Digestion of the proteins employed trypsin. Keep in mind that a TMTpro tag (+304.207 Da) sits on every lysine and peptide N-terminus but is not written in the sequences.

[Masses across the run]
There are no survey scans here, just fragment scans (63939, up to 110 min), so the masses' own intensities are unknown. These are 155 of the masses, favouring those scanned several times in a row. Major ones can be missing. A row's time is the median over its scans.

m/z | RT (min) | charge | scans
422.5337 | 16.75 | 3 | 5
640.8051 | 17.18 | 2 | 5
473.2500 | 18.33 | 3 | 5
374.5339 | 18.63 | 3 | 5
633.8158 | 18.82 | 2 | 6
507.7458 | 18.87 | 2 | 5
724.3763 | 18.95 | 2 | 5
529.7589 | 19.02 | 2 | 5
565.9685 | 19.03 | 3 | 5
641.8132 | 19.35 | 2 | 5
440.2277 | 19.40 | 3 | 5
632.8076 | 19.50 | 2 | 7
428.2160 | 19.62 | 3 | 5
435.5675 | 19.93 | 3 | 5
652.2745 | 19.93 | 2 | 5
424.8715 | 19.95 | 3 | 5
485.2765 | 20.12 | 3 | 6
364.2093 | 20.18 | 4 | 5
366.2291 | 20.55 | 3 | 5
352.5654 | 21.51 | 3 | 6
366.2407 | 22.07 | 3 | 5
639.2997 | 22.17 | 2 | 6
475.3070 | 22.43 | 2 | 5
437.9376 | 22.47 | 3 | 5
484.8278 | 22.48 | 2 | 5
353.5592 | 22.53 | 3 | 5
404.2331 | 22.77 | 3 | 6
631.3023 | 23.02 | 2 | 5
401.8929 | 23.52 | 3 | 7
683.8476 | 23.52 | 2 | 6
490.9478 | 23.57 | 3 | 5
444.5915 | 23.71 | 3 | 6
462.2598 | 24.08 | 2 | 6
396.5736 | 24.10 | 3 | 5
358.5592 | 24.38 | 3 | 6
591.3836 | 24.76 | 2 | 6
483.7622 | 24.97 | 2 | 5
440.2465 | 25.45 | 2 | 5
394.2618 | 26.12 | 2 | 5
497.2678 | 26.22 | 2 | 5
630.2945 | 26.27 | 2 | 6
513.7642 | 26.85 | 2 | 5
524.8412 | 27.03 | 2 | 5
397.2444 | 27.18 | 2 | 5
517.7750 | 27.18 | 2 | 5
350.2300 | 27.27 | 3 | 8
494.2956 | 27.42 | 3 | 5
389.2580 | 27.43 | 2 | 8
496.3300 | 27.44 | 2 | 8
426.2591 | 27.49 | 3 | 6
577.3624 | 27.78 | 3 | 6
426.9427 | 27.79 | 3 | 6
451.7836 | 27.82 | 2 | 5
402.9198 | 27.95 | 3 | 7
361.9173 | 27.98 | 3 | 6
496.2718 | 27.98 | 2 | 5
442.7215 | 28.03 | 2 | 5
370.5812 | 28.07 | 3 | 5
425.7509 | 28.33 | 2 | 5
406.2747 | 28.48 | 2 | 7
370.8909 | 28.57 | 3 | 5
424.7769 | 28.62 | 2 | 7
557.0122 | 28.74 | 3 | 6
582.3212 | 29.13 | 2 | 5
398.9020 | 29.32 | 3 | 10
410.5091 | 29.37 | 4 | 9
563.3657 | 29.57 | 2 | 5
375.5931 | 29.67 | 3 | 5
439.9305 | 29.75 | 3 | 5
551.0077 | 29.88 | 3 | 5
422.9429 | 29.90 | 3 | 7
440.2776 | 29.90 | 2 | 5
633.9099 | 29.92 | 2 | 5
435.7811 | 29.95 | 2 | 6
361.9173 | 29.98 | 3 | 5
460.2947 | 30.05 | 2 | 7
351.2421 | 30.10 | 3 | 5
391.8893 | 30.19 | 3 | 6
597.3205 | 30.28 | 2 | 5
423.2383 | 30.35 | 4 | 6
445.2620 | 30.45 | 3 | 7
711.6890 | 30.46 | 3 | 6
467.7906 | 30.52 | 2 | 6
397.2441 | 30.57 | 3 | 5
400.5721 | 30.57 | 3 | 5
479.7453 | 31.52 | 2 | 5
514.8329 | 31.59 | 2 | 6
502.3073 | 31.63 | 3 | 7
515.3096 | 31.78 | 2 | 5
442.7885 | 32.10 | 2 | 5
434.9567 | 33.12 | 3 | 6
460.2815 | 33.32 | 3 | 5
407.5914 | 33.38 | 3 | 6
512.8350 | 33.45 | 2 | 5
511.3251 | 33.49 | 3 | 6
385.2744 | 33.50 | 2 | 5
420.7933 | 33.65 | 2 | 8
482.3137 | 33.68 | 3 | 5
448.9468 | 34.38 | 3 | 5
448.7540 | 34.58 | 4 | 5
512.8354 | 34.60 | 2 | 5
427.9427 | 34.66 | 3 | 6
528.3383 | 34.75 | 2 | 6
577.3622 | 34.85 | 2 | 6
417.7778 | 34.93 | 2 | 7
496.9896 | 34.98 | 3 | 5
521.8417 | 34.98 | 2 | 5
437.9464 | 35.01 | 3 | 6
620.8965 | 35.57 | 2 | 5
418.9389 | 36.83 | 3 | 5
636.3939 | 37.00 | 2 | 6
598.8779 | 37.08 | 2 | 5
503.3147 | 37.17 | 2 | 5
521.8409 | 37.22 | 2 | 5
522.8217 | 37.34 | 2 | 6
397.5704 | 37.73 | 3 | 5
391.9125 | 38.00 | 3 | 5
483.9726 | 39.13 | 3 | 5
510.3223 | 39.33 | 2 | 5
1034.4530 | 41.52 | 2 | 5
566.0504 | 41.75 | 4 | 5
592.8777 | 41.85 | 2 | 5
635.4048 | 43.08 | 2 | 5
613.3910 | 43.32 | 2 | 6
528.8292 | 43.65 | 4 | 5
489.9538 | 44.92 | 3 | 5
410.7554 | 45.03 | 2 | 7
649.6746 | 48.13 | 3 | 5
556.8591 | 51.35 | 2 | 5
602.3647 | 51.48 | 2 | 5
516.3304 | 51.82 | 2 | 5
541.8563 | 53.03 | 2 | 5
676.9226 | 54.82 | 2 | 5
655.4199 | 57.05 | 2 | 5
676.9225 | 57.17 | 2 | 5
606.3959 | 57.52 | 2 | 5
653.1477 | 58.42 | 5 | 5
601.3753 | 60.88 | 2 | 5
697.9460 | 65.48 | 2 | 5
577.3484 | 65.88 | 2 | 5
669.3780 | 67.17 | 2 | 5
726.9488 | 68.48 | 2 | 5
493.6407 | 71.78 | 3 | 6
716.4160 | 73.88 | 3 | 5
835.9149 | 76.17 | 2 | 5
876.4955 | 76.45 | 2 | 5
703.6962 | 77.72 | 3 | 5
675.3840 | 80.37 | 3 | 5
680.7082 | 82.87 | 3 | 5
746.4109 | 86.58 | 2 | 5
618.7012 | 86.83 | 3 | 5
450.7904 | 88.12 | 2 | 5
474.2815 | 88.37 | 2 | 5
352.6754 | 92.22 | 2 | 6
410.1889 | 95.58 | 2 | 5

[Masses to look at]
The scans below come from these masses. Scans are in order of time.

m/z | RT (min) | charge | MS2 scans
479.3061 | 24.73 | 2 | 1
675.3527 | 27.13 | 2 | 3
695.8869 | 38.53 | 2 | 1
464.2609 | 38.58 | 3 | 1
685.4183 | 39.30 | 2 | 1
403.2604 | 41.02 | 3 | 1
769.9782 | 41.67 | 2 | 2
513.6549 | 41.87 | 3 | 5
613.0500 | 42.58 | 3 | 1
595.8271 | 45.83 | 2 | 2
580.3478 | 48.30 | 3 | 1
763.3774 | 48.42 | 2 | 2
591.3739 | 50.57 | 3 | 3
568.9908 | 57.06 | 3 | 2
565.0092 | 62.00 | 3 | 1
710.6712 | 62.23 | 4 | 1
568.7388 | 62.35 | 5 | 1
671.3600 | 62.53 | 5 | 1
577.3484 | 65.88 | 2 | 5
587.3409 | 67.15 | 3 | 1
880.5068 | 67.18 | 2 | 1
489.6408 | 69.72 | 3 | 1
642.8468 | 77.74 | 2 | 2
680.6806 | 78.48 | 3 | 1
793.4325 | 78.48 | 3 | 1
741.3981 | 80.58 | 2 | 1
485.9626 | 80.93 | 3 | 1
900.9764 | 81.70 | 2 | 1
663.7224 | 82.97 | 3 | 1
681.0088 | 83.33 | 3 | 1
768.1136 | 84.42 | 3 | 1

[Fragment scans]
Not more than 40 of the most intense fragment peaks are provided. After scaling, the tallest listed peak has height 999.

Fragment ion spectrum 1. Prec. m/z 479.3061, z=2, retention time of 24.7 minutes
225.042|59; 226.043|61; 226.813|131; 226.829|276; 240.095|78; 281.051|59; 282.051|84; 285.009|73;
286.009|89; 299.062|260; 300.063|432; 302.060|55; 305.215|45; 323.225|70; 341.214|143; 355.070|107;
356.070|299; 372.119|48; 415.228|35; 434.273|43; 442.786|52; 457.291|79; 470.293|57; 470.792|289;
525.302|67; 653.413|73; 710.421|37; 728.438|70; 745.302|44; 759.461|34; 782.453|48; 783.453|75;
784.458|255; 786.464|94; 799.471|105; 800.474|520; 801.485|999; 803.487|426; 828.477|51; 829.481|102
Annotation: none
Peptide: unassigned

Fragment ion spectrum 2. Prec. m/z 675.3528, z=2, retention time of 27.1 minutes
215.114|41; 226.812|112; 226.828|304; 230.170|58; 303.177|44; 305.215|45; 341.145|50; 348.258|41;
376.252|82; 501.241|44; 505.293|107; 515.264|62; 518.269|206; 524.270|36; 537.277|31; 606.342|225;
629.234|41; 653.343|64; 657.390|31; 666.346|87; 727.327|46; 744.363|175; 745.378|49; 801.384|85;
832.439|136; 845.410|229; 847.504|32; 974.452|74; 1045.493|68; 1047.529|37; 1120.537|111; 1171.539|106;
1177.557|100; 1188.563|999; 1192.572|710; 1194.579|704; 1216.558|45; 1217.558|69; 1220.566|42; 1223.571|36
Annotation: 303.177 = y3 | 518.269 = y5 | 744.363 = y7 | 845.410 = y8 | 974.452 = y9 | 376.252 = b1 | 505.293 = b2 | 606.342 = b3 | 832.439 = b5 | 1047.529 = b7 | 215.114 = y2-NH3 | 501.241 = y5-NH3 | 348.258 = a1 | 666.346 = p-H2O^2 | 341.145 = internal PEN | 305.215 = intact tag
Peptide: AETPENTAGR
Chance of being right: 99%
Next best: none found

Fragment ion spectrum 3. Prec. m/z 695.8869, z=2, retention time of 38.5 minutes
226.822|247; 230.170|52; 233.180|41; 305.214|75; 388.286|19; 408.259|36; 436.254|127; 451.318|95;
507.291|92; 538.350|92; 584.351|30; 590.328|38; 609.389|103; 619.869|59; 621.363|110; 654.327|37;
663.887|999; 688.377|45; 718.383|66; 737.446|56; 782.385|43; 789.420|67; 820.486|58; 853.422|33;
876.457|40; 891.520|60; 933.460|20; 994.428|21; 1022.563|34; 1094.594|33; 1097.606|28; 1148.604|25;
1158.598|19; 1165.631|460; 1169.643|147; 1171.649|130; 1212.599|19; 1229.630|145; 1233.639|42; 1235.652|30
Annotation: 451.318 = y1 | 538.350 = y2 | 609.389 = y3 | 737.446 = y4 | 436.254 = b1 | 507.291 = b2 | 654.327 = b3 | 782.385 = b4 | 853.422 = b5 | 820.486 = y5-CH4SO | 891.520 = y6-CH4SO | 590.328 = b3-CH4SO | 718.383 = b4-CH4SO | 789.420 = b5-CH4SO | 876.457 = b6-CH4SO | 408.259 = a1 | 663.887 = p-CH4SO^2 | 305.214 = intact tag
Peptide: MAM[Oxidation]QASK
Chance of being right: 99%
Next best: none found

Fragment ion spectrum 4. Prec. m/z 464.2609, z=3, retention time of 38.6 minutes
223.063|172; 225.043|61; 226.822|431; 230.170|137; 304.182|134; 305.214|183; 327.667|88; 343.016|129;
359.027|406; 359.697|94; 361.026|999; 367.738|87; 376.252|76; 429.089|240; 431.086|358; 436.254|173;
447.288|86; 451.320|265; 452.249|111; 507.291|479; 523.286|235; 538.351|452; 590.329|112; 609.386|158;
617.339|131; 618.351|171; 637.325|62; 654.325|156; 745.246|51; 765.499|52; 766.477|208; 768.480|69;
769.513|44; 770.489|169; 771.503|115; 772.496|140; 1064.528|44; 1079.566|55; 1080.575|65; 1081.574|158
The same neutral mass as scan 3, in a different charge state and at about the same time. The peaks in common include that scan's b1, b2, b3, y1, y2 and y3.
Annotation: 451.320 = y1 | 538.351 = y2 | 609.386 = y3 | 436.254 = b1 | 507.291 = b2 | 654.325 = b3 | 590.329 = b3-CH4SO | 305.214 = intact tag
Peptide: MAM[Oxidation]QASK
Chance of being right: 90%
Next best: M[Oxidation]AMQASK, 10%
These differ only in where the modification sits.

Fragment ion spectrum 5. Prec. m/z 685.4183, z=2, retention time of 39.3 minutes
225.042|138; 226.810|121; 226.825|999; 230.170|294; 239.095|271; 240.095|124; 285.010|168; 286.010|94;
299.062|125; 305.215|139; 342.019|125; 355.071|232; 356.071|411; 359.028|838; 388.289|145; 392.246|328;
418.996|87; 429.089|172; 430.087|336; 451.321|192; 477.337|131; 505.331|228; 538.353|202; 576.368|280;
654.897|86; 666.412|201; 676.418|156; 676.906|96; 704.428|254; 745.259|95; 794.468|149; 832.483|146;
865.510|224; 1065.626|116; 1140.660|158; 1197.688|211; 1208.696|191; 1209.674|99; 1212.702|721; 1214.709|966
Annotation: 451.321 = y1 | 538.353 = y2 | 666.412 = y3 | 794.468 = y4 | 865.510 = y5 | 392.246 = b1 | 505.331 = b2 | 576.368 = b3 | 704.428 = b4 | 832.483 = b5 | 477.337 = a2 | 676.418 = p-H2O^2 | 676.906 = p-NH3^2 | 305.215 = intact tag
Peptide: SIAQQSK
Chance of being right: 99%
Next best: none found

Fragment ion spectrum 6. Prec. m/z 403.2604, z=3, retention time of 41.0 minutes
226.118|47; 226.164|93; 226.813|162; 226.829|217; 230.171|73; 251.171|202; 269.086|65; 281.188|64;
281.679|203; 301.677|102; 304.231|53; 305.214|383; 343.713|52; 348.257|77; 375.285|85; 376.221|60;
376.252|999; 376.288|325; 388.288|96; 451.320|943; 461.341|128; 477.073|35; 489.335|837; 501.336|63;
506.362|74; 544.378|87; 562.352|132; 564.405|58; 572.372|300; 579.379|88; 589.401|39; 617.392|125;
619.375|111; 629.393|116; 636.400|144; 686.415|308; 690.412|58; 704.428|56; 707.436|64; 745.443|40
Annotation: none
Peptide: not identified

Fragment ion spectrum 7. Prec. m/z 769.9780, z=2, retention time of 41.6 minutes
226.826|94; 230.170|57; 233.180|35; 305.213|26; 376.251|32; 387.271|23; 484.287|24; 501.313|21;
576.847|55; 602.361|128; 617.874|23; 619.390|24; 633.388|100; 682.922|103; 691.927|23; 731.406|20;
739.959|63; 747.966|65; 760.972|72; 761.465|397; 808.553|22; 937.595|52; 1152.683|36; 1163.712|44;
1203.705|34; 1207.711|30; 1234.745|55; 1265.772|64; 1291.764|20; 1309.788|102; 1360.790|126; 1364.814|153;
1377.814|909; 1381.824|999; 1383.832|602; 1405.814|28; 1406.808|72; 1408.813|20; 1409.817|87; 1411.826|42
Annotation: 387.271 = y3 | 501.313 = y4 | 602.361 = y5 | 731.406 = y6 | 1163.712 = y7 | 376.251 = b1 | 808.553 = b2 | 937.595 = b3 | 1152.683 = b5 | 576.847 = b5^2 | 1265.772 = b6 | 633.388 = b6^2 | 682.922 = b7^2 | 484.287 = y4-NH3 | 760.972 = p-H2O^2 | 761.465 = p-NH3^2 | 305.213 = intact tag
Peptide: AKETNLVR
Chance of being right: 99%
Next best: none found

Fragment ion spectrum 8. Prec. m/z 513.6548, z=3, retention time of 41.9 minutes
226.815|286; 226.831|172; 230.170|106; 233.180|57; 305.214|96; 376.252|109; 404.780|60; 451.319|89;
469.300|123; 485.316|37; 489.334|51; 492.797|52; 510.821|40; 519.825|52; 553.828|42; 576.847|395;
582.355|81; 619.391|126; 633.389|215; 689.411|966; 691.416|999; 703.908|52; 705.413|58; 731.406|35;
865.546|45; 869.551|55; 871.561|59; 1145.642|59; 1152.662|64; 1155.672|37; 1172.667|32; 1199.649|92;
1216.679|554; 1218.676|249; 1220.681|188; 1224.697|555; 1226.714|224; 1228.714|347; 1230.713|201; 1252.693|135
The same neutral mass as scan 7, at another charge and at about the same time. The peaks in common include that scan's b1, b5^2, b6^2 and y6.
Annotation: 731.406 = y6 | 582.355 = y7^2 | 376.252 = b1 | 404.780 = b2^2 | 469.300 = b3^2 | 519.825 = b4^2 | 576.847 = b5^2 | 633.389 = b6^2 | 510.821 = b4-H2O^2 | 305.214 = intact tag
Peptide: AKETNLVR
Chance of being right: 99%
Next best: none found

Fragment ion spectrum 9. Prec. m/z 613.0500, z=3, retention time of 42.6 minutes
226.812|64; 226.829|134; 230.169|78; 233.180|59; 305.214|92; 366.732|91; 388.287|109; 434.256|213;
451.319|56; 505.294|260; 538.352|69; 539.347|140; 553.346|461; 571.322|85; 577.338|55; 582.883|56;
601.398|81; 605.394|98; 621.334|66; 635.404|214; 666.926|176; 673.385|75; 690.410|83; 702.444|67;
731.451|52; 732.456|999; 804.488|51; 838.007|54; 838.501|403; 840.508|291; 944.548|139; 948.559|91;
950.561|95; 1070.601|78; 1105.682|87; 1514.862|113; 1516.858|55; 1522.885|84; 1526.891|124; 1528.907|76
Annotation: 451.319 = y1 | 538.352 = y2 | 635.404 = y3 | 732.456 = y4 | 366.732 = y4^2 | 582.883 = y5^2 | 666.926 = y7^2 | 702.444 = y8^2 | 434.256 = b1 | 505.294 = b2 | 673.385 = b4 | 1105.682 = b5 | 553.346 = b5^2 | 601.398 = internal PAK | 305.214 = intact tag
Peptide: EAPAKPPSK
Chance of being right: 99%
Next best: none found

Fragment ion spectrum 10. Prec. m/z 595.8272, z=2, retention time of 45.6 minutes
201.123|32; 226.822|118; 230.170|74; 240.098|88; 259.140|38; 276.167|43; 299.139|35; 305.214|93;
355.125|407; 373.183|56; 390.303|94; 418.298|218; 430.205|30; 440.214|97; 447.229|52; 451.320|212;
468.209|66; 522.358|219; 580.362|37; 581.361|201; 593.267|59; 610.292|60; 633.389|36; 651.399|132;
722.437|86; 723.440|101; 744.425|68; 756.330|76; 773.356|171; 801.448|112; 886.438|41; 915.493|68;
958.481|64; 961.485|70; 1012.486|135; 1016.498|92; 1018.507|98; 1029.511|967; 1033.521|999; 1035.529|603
Annotation: 276.167 = y2 | 447.229 = y4 | 610.292 = y5 | 773.356 = y6 | 418.298 = b1 | 581.361 = b2 | 744.425 = b3 | 801.448 = b4 | 915.493 = b5 | 259.140 = y2-NH3 | 373.183 = y3-NH3 | 430.205 = y4-NH3 | 593.267 = y5-NH3 | 756.330 = y6-NH3 | 390.303 = a1 | 305.214 = intact tag
Peptide: IYYGNTR
Chance of being right: 99%
Next best: none found

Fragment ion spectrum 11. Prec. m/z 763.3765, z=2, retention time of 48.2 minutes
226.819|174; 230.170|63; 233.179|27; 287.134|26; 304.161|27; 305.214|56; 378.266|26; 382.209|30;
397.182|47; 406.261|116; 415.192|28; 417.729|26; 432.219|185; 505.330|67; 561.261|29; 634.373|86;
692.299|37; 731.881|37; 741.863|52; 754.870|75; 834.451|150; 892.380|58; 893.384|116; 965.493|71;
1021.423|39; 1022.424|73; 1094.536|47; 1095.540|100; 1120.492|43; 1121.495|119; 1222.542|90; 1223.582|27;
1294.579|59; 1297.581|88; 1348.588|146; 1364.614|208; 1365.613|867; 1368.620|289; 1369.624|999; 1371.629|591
Annotation: 304.161 = y2 | 432.219 = y3 | 561.261 = y4 | 692.299 = y5 | 892.380 = y7 | 1021.423 = y8 | 1120.492 = y9 | 406.261 = b1 | 505.330 = b2 | 634.373 = b3 | 834.451 = b5 | 965.493 = b6 | 1094.536 = b7 | 287.134 = y2-NH3 | 415.192 = y3-NH3 | 378.266 = a1 | 754.870 = p-NH3^2 | 305.214 = intact tag
Peptide: TVEEAMEQER
Chance of being right: 99%
Next best: none found

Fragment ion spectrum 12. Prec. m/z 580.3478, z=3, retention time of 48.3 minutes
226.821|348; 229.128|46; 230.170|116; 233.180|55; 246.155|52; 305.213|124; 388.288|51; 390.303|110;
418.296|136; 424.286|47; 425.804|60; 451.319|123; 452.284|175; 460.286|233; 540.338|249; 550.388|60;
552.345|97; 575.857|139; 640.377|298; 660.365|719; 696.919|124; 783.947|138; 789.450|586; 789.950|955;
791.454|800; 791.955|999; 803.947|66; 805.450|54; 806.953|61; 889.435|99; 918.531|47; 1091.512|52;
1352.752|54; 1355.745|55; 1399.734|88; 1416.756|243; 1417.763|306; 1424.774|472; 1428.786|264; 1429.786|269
Annotation: 246.155 = y2 | 460.286 = y4 | 660.365 = y6 | 889.435 = y8 | 418.296 = b1 | 425.804 = b2^2 | 540.338 = b4^2 | 575.857 = b5^2 | 640.377 = b6^2 | 696.919 = b7^2 | 229.128 = y2-NH3 | 390.303 = a1 | 305.213 = intact tag
Peptide: IKNDAELTAR
Chance of being right: 99%
Next best: none found

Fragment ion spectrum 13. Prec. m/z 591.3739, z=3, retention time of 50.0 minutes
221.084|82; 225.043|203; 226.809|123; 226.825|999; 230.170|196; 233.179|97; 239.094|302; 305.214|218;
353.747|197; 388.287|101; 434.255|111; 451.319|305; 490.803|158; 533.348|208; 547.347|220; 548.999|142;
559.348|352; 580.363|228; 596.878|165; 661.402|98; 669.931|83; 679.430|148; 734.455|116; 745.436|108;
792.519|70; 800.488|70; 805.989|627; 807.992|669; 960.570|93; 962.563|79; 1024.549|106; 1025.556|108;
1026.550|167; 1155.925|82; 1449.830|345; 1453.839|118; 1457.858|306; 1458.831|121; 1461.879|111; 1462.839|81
Annotation: 451.319 = y1 | 580.363 = y2 | 679.430 = y3 | 792.519 = y4 | 669.931 = y6^2 | 434.255 = b1 | 490.803 = b3^2 | 547.347 = b4^2 | 596.878 = b5^2 | 661.402 = b6^2 | 305.214 = intact tag
Peptide: EKNLVEK
Chance of being right: 99%
Next best: none found

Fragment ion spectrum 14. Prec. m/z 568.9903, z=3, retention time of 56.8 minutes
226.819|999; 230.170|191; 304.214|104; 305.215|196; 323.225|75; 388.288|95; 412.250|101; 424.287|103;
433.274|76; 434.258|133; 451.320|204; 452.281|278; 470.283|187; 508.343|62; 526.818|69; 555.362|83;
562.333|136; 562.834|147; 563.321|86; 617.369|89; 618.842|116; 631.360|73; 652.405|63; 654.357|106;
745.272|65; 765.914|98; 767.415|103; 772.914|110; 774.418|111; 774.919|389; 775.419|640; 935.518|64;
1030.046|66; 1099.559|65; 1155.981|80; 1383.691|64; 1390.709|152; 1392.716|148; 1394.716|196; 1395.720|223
Annotation: none
Peptide: not identified

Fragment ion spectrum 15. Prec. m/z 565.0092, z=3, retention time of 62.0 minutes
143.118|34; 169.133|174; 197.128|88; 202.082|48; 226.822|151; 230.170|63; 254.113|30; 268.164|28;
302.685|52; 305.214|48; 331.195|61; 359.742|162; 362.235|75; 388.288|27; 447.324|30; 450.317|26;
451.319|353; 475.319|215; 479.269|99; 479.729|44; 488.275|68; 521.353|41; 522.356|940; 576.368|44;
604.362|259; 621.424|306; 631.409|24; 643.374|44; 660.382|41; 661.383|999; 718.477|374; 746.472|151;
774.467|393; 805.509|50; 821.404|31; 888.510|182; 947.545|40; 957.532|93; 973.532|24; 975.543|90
Annotation: 451.319 = y1 | 522.356 = y2 | 621.424 = y3 | 718.477 = y4 | 359.742 = y4^2 | 805.509 = y5 | 362.235 = b1 | 475.319 = b2 | 604.362 = b3 | 661.383 = b4 | 774.467 = b5 | 888.510 = b6 | 975.543 = b7 | 643.374 = b4-H2O | 957.532 = b7-H2O | 447.324 = a2 | 576.368 = a3 | 746.472 = a5 | 947.545 = a7 | 169.133 = internal PV-CO | 197.128 = internal PV | 202.082 = internal NS | 268.164 = internal PVA | 305.214 = intact tag
Peptide: GLEGINSPVAK
Chance of being right: 99%
Next best: none found

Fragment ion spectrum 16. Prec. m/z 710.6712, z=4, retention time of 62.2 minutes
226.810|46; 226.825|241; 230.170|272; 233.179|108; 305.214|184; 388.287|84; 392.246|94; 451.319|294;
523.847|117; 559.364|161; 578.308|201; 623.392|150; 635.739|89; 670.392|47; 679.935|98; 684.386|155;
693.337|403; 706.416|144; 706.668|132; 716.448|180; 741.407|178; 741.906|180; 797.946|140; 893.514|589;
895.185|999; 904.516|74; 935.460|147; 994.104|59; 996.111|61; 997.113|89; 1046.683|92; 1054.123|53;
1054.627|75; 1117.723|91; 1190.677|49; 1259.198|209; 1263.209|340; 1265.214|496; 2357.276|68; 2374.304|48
Annotation: 451.319 = y1 | 1046.683 = y3 | 523.847 = y3^2 | 1117.723 = y4 | 559.364 = y4^2 | 623.392 = y5^2 | 679.935 = y6^2 | 635.739 = y8^3 | 716.448 = y10^3 | 392.246 = b1 | 578.308 = b3 | 693.337 = b4 | 935.460 = b6 | 684.386 = b7^2 | 741.407 = b8^2 | 797.946 = b9^2 | 706.416 = p-NH3^4 | 305.214 = intact tag | 706.668 = p-NH3^4 iso1 | 741.906 = b8^2 iso1
Peptide: SADDLEKNIQAYKK
Chance of being right: 99%
Next best: none found

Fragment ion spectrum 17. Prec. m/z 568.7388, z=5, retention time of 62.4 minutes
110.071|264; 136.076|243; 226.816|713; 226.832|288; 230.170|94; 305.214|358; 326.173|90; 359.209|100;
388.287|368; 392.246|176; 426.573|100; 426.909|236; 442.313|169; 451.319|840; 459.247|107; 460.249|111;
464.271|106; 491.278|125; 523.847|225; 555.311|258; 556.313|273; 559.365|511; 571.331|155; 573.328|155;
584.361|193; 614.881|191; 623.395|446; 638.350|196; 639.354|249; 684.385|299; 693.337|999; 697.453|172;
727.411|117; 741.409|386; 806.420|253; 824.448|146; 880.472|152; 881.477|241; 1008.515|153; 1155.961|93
Same neutral mass as scan 16, in a different charge state and at about the same time. Shared peaks include scan 16's b1, b4, b7^2, b8^2, y1, y3^2, y4^2 and y5^2.
Annotation: 451.319 = y1 | 442.313 = y2^2 | 523.847 = y3^2 | 559.365 = y4^2 | 623.395 = y5^2 | 392.246 = b1 | 693.337 = b4 | 806.420 = b5 | 684.385 = b7^2 | 741.409 = b8^2 | 614.881 = y5-NH3^2 | 136.076 = Y immonium | 305.214 = intact tag
Peptide: SADDLEKNIQAYKK
Chance of being right: 99%
Next best: none found

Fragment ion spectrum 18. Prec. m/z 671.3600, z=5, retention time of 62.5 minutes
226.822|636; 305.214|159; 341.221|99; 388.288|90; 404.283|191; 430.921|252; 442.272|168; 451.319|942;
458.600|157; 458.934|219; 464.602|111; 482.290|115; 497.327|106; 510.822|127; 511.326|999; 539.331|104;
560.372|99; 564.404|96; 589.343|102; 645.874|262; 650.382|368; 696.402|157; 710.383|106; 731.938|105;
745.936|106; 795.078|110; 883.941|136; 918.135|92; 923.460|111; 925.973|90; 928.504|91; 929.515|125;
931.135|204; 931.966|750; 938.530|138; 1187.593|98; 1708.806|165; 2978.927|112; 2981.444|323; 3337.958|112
Annotation: 451.319 = y1 | 564.404 = y2 | 931.966 = y12^2 | 442.272 = b1 | 589.343 = b2 | 511.326 = b3^2 | 341.221 = b3^3 | 645.874 = b6^2 | 430.921 = b6^3 | 696.402 = b7^2 | 464.602 = b7^3 | 745.936 = b8^2 | 795.078 = b15^3 | 923.460 = y12-NH3^2 | 305.214 = intact tag
Peptide: HFKPGDTVPEMYRTDEYNIK
Chance of being right: 90%
Next best: none found

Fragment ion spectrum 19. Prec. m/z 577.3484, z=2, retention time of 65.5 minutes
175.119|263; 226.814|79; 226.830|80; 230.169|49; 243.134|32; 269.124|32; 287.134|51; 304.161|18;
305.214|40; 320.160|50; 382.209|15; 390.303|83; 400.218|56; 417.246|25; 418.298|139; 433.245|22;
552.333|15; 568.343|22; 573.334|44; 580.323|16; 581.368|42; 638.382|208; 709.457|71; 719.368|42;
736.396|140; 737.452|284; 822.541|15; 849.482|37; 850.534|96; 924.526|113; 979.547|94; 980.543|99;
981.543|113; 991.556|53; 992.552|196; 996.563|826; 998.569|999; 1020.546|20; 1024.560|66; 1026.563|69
Annotation: 175.119 = y1 | 304.161 = y2 | 417.246 = y3 | 573.334 = y5 | 736.396 = y6 | 418.298 = b1 | 638.382 = b3 | 737.452 = b4 | 850.534 = b5 | 287.134 = y2-NH3 | 400.218 = y3-NH3 | 719.368 = y6-NH3 | 390.303 = a1 | 709.457 = a4 | 822.541 = a5 | 568.343 = p-H2O^2 | 320.160 = internal YGV | 433.245 = internal YGVL | 305.214 = intact tag
Peptide: IYGVLER
Chance of being right: 99%
Next best: none found

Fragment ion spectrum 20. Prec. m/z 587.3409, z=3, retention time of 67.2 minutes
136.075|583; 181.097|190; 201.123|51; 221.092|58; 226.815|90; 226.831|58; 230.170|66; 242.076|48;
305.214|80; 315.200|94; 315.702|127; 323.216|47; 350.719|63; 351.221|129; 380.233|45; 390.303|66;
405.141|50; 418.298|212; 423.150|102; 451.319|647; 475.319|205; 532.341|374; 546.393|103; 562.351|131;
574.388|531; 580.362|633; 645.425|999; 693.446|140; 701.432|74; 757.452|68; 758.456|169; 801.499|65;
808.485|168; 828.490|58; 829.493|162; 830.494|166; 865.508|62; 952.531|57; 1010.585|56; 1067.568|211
Annotation: 451.319 = y1 | 580.362 = y2 | 693.446 = y3 | 418.298 = b1 | 475.319 = b2 | 574.388 = b3 | 645.425 = b4 | 808.485 = b5 | 865.508 = b6 | 1067.568 = b8 | 562.351 = y2-H2O | 390.303 = a1 | 546.393 = a3 | 221.092 = internal YG | 423.150 = internal YGSD | 136.075 = Y immonium | 305.214 = intact tag
Peptide: LGVAYGSDLEK
Chance of being right: 99%
Next best: none found

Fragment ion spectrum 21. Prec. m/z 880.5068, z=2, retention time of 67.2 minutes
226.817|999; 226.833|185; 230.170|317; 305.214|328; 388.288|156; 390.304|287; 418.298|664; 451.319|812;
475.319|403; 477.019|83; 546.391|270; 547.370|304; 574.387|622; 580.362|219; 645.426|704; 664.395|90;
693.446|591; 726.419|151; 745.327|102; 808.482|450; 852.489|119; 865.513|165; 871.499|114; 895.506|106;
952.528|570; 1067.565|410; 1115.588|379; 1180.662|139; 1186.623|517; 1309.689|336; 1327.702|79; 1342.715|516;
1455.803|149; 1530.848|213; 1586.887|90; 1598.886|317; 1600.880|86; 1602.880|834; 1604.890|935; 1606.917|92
Same neutral mass as scan 20, in a different charge state and at about the same time. The peaks in common include that scan's b3, b4, b5, b6, b8, y1, y2 and y3.
Annotation: 451.319 = y1 | 580.362 = y2 | 693.446 = y3 | 895.506 = y5 | 1115.588 = y7 | 1186.623 = y8 | 1342.715 = y10 | 418.298 = b1 | 475.319 = b2 | 574.387 = b3 | 645.426 = b4 | 808.482 = b5 | 865.513 = b6 | 1067.565 = b8 | 1180.662 = b9 | 1309.689 = b10 | 390.304 = a1 | 546.391 = a3 | 871.499 = p-H2O^2 | 305.214 = intact tag
Peptide: LGVAYGSDLEK
Chance of being right: 99%
Next best: none found

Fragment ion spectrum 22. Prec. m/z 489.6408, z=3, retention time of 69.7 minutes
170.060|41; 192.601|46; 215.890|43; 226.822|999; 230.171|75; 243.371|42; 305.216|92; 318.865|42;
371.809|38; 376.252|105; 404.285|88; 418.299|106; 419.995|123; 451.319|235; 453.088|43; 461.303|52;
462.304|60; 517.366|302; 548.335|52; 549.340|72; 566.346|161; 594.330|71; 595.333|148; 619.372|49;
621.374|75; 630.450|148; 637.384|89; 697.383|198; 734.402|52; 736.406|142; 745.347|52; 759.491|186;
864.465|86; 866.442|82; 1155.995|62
Annotation: 451.319 = y1 | 566.346 = y2 | 637.384 = y3 | 404.285 = b1 | 517.366 = b2 | 630.450 = b3 | 759.491 = b4 | 548.335 = y2-H2O | 619.372 = y3-H2O | 305.216 = intact tag
Peptide: VLLEAADK
Chance of being right: 99%
Next best: none found

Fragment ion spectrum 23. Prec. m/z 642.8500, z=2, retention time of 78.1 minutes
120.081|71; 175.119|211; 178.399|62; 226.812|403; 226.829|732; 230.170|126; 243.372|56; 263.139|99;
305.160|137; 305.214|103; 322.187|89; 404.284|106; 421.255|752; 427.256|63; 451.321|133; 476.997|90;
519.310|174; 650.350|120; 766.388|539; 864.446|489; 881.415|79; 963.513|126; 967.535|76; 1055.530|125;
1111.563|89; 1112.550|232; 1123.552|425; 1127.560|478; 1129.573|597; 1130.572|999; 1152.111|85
Annotation: 175.119 = y1 | 322.187 = y2 | 421.255 = y3 | 766.388 = y6 | 881.415 = y7 | 404.284 = b1 | 519.310 = b2 | 650.350 = b3 | 864.446 = b5 | 963.513 = b6 | 305.160 = y2-NH3 | 120.081 = F immonium | 305.214 = intact tag
Peptide: VDMVDVFR
Chance of being right: 99%
Next best: none found

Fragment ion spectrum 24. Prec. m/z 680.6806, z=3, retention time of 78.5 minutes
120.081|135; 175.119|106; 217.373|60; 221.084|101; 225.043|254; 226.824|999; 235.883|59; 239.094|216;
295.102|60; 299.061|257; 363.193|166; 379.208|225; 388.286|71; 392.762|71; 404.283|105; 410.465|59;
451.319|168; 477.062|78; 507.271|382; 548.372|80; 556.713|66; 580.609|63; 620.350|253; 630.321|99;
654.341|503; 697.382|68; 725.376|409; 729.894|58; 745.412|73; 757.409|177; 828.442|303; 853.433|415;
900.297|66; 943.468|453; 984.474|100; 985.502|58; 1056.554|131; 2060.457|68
Annotation: 175.119 = y1 | 620.350 = y5 | 757.409 = y6 | 379.208 = y6^2 | 828.442 = y7 | 943.468 = y8 | 1056.554 = y9 | 507.271 = b2 | 654.341 = b3 | 725.376 = b4 | 853.433 = b5 | 984.474 = b6 | 697.382 = a4 | 120.081 = F immonium
Peptide: SDFAQMLDAHANFLR
Chance of being right: 99%
Next best: none found

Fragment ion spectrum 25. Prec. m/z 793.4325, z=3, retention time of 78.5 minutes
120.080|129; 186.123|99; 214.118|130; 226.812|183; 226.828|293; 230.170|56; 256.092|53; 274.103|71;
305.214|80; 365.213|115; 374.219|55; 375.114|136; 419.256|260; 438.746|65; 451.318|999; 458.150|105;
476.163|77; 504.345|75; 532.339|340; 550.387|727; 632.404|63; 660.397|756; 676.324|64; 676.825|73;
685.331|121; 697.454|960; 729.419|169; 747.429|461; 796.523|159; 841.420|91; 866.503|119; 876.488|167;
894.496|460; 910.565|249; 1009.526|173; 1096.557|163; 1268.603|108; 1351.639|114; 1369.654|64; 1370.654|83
Annotation: 451.318 = y1 | 550.387 = y2 | 697.454 = y3 | 796.523 = y4 | 910.565 = y5 | 419.256 = b1 | 532.339 = b2 | 660.397 = b3 | 747.429 = b4 | 894.496 = b5 | 1009.526 = b6 | 1096.557 = b7 | 1268.603 = b9 | 1369.654 = b10 | 729.419 = b4-H2O | 876.488 = b5-H2O | 1351.639 = b10-H2O | 504.345 = a2 | 632.404 = a3 | 866.503 = a5 | 186.123 = internal VN-CO | 214.118 = internal VN | 256.092 = internal GDT-H2O | 274.103 = internal GDT | 375.114 = internal N[Deamidated]SGD | 120.080 = F immonium | 305.214 = intact tag | 1370.654 = b10 iso1
Peptide: NIQSFN[Deamidated]SGDTVNVFVK
Chance of being right: 99%
Next best: none found

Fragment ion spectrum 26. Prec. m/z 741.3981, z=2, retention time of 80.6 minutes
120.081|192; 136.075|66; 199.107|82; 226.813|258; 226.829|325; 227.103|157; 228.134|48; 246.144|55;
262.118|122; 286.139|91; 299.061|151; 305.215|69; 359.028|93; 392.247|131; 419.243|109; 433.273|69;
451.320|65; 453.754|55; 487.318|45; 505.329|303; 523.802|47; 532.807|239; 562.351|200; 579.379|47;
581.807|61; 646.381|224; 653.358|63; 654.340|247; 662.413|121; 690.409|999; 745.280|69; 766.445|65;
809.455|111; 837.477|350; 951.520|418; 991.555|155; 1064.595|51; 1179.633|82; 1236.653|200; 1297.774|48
Annotation: 246.144 = y2 | 392.247 = b1 | 505.329 = b2 | 562.351 = b3 | 690.409 = b4 | 837.477 = b5 | 951.520 = b6 | 1064.595 = b7 | 1179.633 = b8 | 1236.653 = b9 | 228.134 = y2-H2O | 286.139 = y3-NH3 | 487.318 = b2-H2O | 662.413 = a4 | 262.118 = internal FN | 120.081 = F immonium | 305.215 = intact tag
Peptide: SLGQFNLDGIN
Chance of being right: 99%
Next best: none found

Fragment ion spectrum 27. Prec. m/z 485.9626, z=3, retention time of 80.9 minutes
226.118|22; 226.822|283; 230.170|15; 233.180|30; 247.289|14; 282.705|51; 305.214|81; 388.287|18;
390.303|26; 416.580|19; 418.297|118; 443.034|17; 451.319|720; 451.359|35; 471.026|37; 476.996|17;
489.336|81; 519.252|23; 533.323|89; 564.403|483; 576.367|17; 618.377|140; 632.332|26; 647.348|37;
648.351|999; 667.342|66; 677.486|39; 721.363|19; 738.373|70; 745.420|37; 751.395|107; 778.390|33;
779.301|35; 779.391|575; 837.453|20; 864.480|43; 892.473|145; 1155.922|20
Annotation: 451.319 = y1 | 564.403 = y2 | 282.705 = y2^2 | 677.486 = y3 | 418.297 = b1 | 533.323 = b2 | 648.351 = b3 | 779.391 = b4 | 892.473 = b5 | 390.303 = a1 | 751.395 = a4 | 864.480 = a5 | 305.214 = intact tag
Peptide: LDDMLLK
Chance of being right: 98%
Next best: none found

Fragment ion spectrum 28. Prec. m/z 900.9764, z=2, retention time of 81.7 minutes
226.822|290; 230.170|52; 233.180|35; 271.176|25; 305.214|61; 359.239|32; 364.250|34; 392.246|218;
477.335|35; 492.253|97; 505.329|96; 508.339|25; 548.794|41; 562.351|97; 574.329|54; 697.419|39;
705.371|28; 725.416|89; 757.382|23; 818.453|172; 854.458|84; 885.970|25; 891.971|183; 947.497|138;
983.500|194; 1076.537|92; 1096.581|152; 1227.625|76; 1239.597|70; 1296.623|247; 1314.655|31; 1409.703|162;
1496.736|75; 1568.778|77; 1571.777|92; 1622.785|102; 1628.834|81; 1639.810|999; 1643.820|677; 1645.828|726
Annotation: 359.239 = y3 | 574.329 = y5 | 705.371 = y6 | 818.453 = y7 | 947.497 = y8 | 1076.537 = y9 | 1239.597 = y10 | 1296.623 = y11 | 1409.703 = y12 | 392.246 = b1 | 505.329 = b2 | 562.351 = b3 | 725.416 = b4 | 854.458 = b5 | 983.500 = b6 | 1096.581 = b7 | 1227.625 = b8 | 1314.655 = b9 | 271.176 = y2-NH3 | 1496.736 = b11-NH3 | 364.250 = a1 | 477.335 = a2 | 697.419 = a4 | 891.971 = p-H2O^2 | 305.214 = intact tag
Peptide: SLGYEELMSQALR
Chance of being right: 99%
Next best: none found

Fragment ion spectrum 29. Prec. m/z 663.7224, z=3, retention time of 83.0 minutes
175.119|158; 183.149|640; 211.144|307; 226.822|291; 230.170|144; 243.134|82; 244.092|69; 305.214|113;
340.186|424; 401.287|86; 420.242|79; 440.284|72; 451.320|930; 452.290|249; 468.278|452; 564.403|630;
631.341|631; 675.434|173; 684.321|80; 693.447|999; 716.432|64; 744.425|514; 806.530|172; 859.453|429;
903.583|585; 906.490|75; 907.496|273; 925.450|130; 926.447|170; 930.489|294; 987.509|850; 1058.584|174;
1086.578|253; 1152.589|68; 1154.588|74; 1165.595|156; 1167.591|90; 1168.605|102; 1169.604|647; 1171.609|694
Annotation: 451.320 = y1 | 564.403 = y2 | 693.447 = y3 | 806.530 = y4 | 903.583 = y5 | 452.290 = y5^2 | 468.278 = b1 | 631.341 = b2 | 744.425 = b3 | 859.453 = b4 | 930.489 = b5 | 987.509 = b6 | 1086.578 = b7 | 675.434 = y3-H2O | 440.284 = a1 | 716.432 = a3 | 1058.584 = a7 | 183.149 = internal PI-CO | 211.144 = internal PI | 243.134 = internal IE | 244.092 = internal N[Deamidated]AG | 340.186 = internal PIE | 305.214 = intact tag
Peptide: YYLN[Deamidated]AGVPIEIK
Chance of being right: 99%
Next best: none found

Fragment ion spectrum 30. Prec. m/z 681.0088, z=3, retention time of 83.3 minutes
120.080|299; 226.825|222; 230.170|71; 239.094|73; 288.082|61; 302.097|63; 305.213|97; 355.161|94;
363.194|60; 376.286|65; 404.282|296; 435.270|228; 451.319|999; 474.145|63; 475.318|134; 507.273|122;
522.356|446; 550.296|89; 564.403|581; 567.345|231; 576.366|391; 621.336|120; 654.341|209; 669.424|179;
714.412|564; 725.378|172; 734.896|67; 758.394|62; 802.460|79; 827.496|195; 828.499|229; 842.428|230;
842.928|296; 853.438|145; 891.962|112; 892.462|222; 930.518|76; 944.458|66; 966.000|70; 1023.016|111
Relative to scan 24, this peptide measures about 0.98 Da heavier. The peaks in common include scan 24's b2, b3, b4 and b5. Moved by the same mass: scan 24's y5 to 621.336, y6 to 758.394, y8 to 944.458.
Annotation: 435.270 = y3 | 550.296 = y4 | 621.336 = y5 | 758.394 = y6 | 944.458 = y8 | 507.273 = b2 | 654.341 = b3 | 725.378 = b4 | 853.438 = b5 | 120.080 = F immonium | 305.213 = intact tag
Peptide: SDFAQMLDAHAN[Deamidated]FLR
Chance of being right: 99%
Next best: none found

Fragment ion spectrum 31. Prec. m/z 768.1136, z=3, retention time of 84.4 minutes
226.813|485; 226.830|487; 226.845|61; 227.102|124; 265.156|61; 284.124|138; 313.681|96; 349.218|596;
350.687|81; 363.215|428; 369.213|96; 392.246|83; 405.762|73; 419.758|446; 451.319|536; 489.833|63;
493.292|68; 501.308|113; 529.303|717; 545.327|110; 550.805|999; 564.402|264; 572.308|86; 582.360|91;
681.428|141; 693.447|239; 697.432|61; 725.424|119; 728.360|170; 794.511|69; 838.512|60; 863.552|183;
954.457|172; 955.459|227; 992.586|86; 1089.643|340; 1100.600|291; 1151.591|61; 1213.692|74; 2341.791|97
Annotation: 451.319 = y1 | 564.402 = y2 | 693.447 = y3 | 863.552 = y5 | 992.586 = y6 | 1089.643 = y7 | 545.327 = y7^2 | 392.246 = b1 | 529.303 = b2 | 265.156 = b2^2 | 313.681 = b3^2 | 725.424 = b4 | 363.215 = b4^2 | 838.512 = b5 | 419.758 = b5^2 | 493.292 = b6^2 | 1100.600 = b7 | 550.805 = b7^2 | 1213.692 = b8 | 501.308 = a2 | 697.432 = a4 | 227.102 = internal PE | 284.124 = internal PEG | 572.308 = internal PVIFD
Peptide: SHPVIFDIPEGIEIK
Chance of being right: 99%
Next best: none found

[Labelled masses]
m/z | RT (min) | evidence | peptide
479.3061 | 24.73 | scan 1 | unknown
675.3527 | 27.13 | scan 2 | AETPENTAGR
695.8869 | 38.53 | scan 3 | MAM[Oxidation]QASK
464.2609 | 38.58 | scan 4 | MAM[Oxidation]QASK (site uncertain)
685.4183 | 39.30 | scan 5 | SIAQQSK
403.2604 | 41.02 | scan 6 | unknown
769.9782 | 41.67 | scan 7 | AKETNLVR
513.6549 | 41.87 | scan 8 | AKETNLVR
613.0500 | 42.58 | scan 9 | EAPAKPPSK
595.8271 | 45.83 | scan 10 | IYYGNTR
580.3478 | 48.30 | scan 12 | IKNDAELTAR
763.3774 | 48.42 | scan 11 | TVEEAMEQER
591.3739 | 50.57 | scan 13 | EKNLVEK
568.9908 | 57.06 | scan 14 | unknown
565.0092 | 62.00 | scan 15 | GLEGINSPVAK
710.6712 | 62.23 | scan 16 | SADDLEKNIQAYKK
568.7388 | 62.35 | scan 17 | SADDLEKNIQAYKK
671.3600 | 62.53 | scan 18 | HFKPGDTVPEMYRTDEYNIK
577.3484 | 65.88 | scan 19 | IYGVLER
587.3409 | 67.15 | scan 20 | LGVAYGSDLEK
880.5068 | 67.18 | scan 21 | LGVAYGSDLEK
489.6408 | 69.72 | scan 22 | VLLEAADK
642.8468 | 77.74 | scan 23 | VDMVDVFR
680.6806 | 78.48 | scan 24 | SDFAQMLDAHANFLR
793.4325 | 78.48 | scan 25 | NIQSFN[Deamidated]SGDTVNVFVK
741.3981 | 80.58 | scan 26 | SLGQFNLDGIN
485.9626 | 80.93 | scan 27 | LDDMLLK
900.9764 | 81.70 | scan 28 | SLGYEELMSQALR
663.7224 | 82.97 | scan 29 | YYLN[Deamidated]AGVPIEIK
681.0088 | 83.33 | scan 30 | SDFAQMLDAHAN[Deamidated]FLR
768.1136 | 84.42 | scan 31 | SHPVIFDIPEGIEIK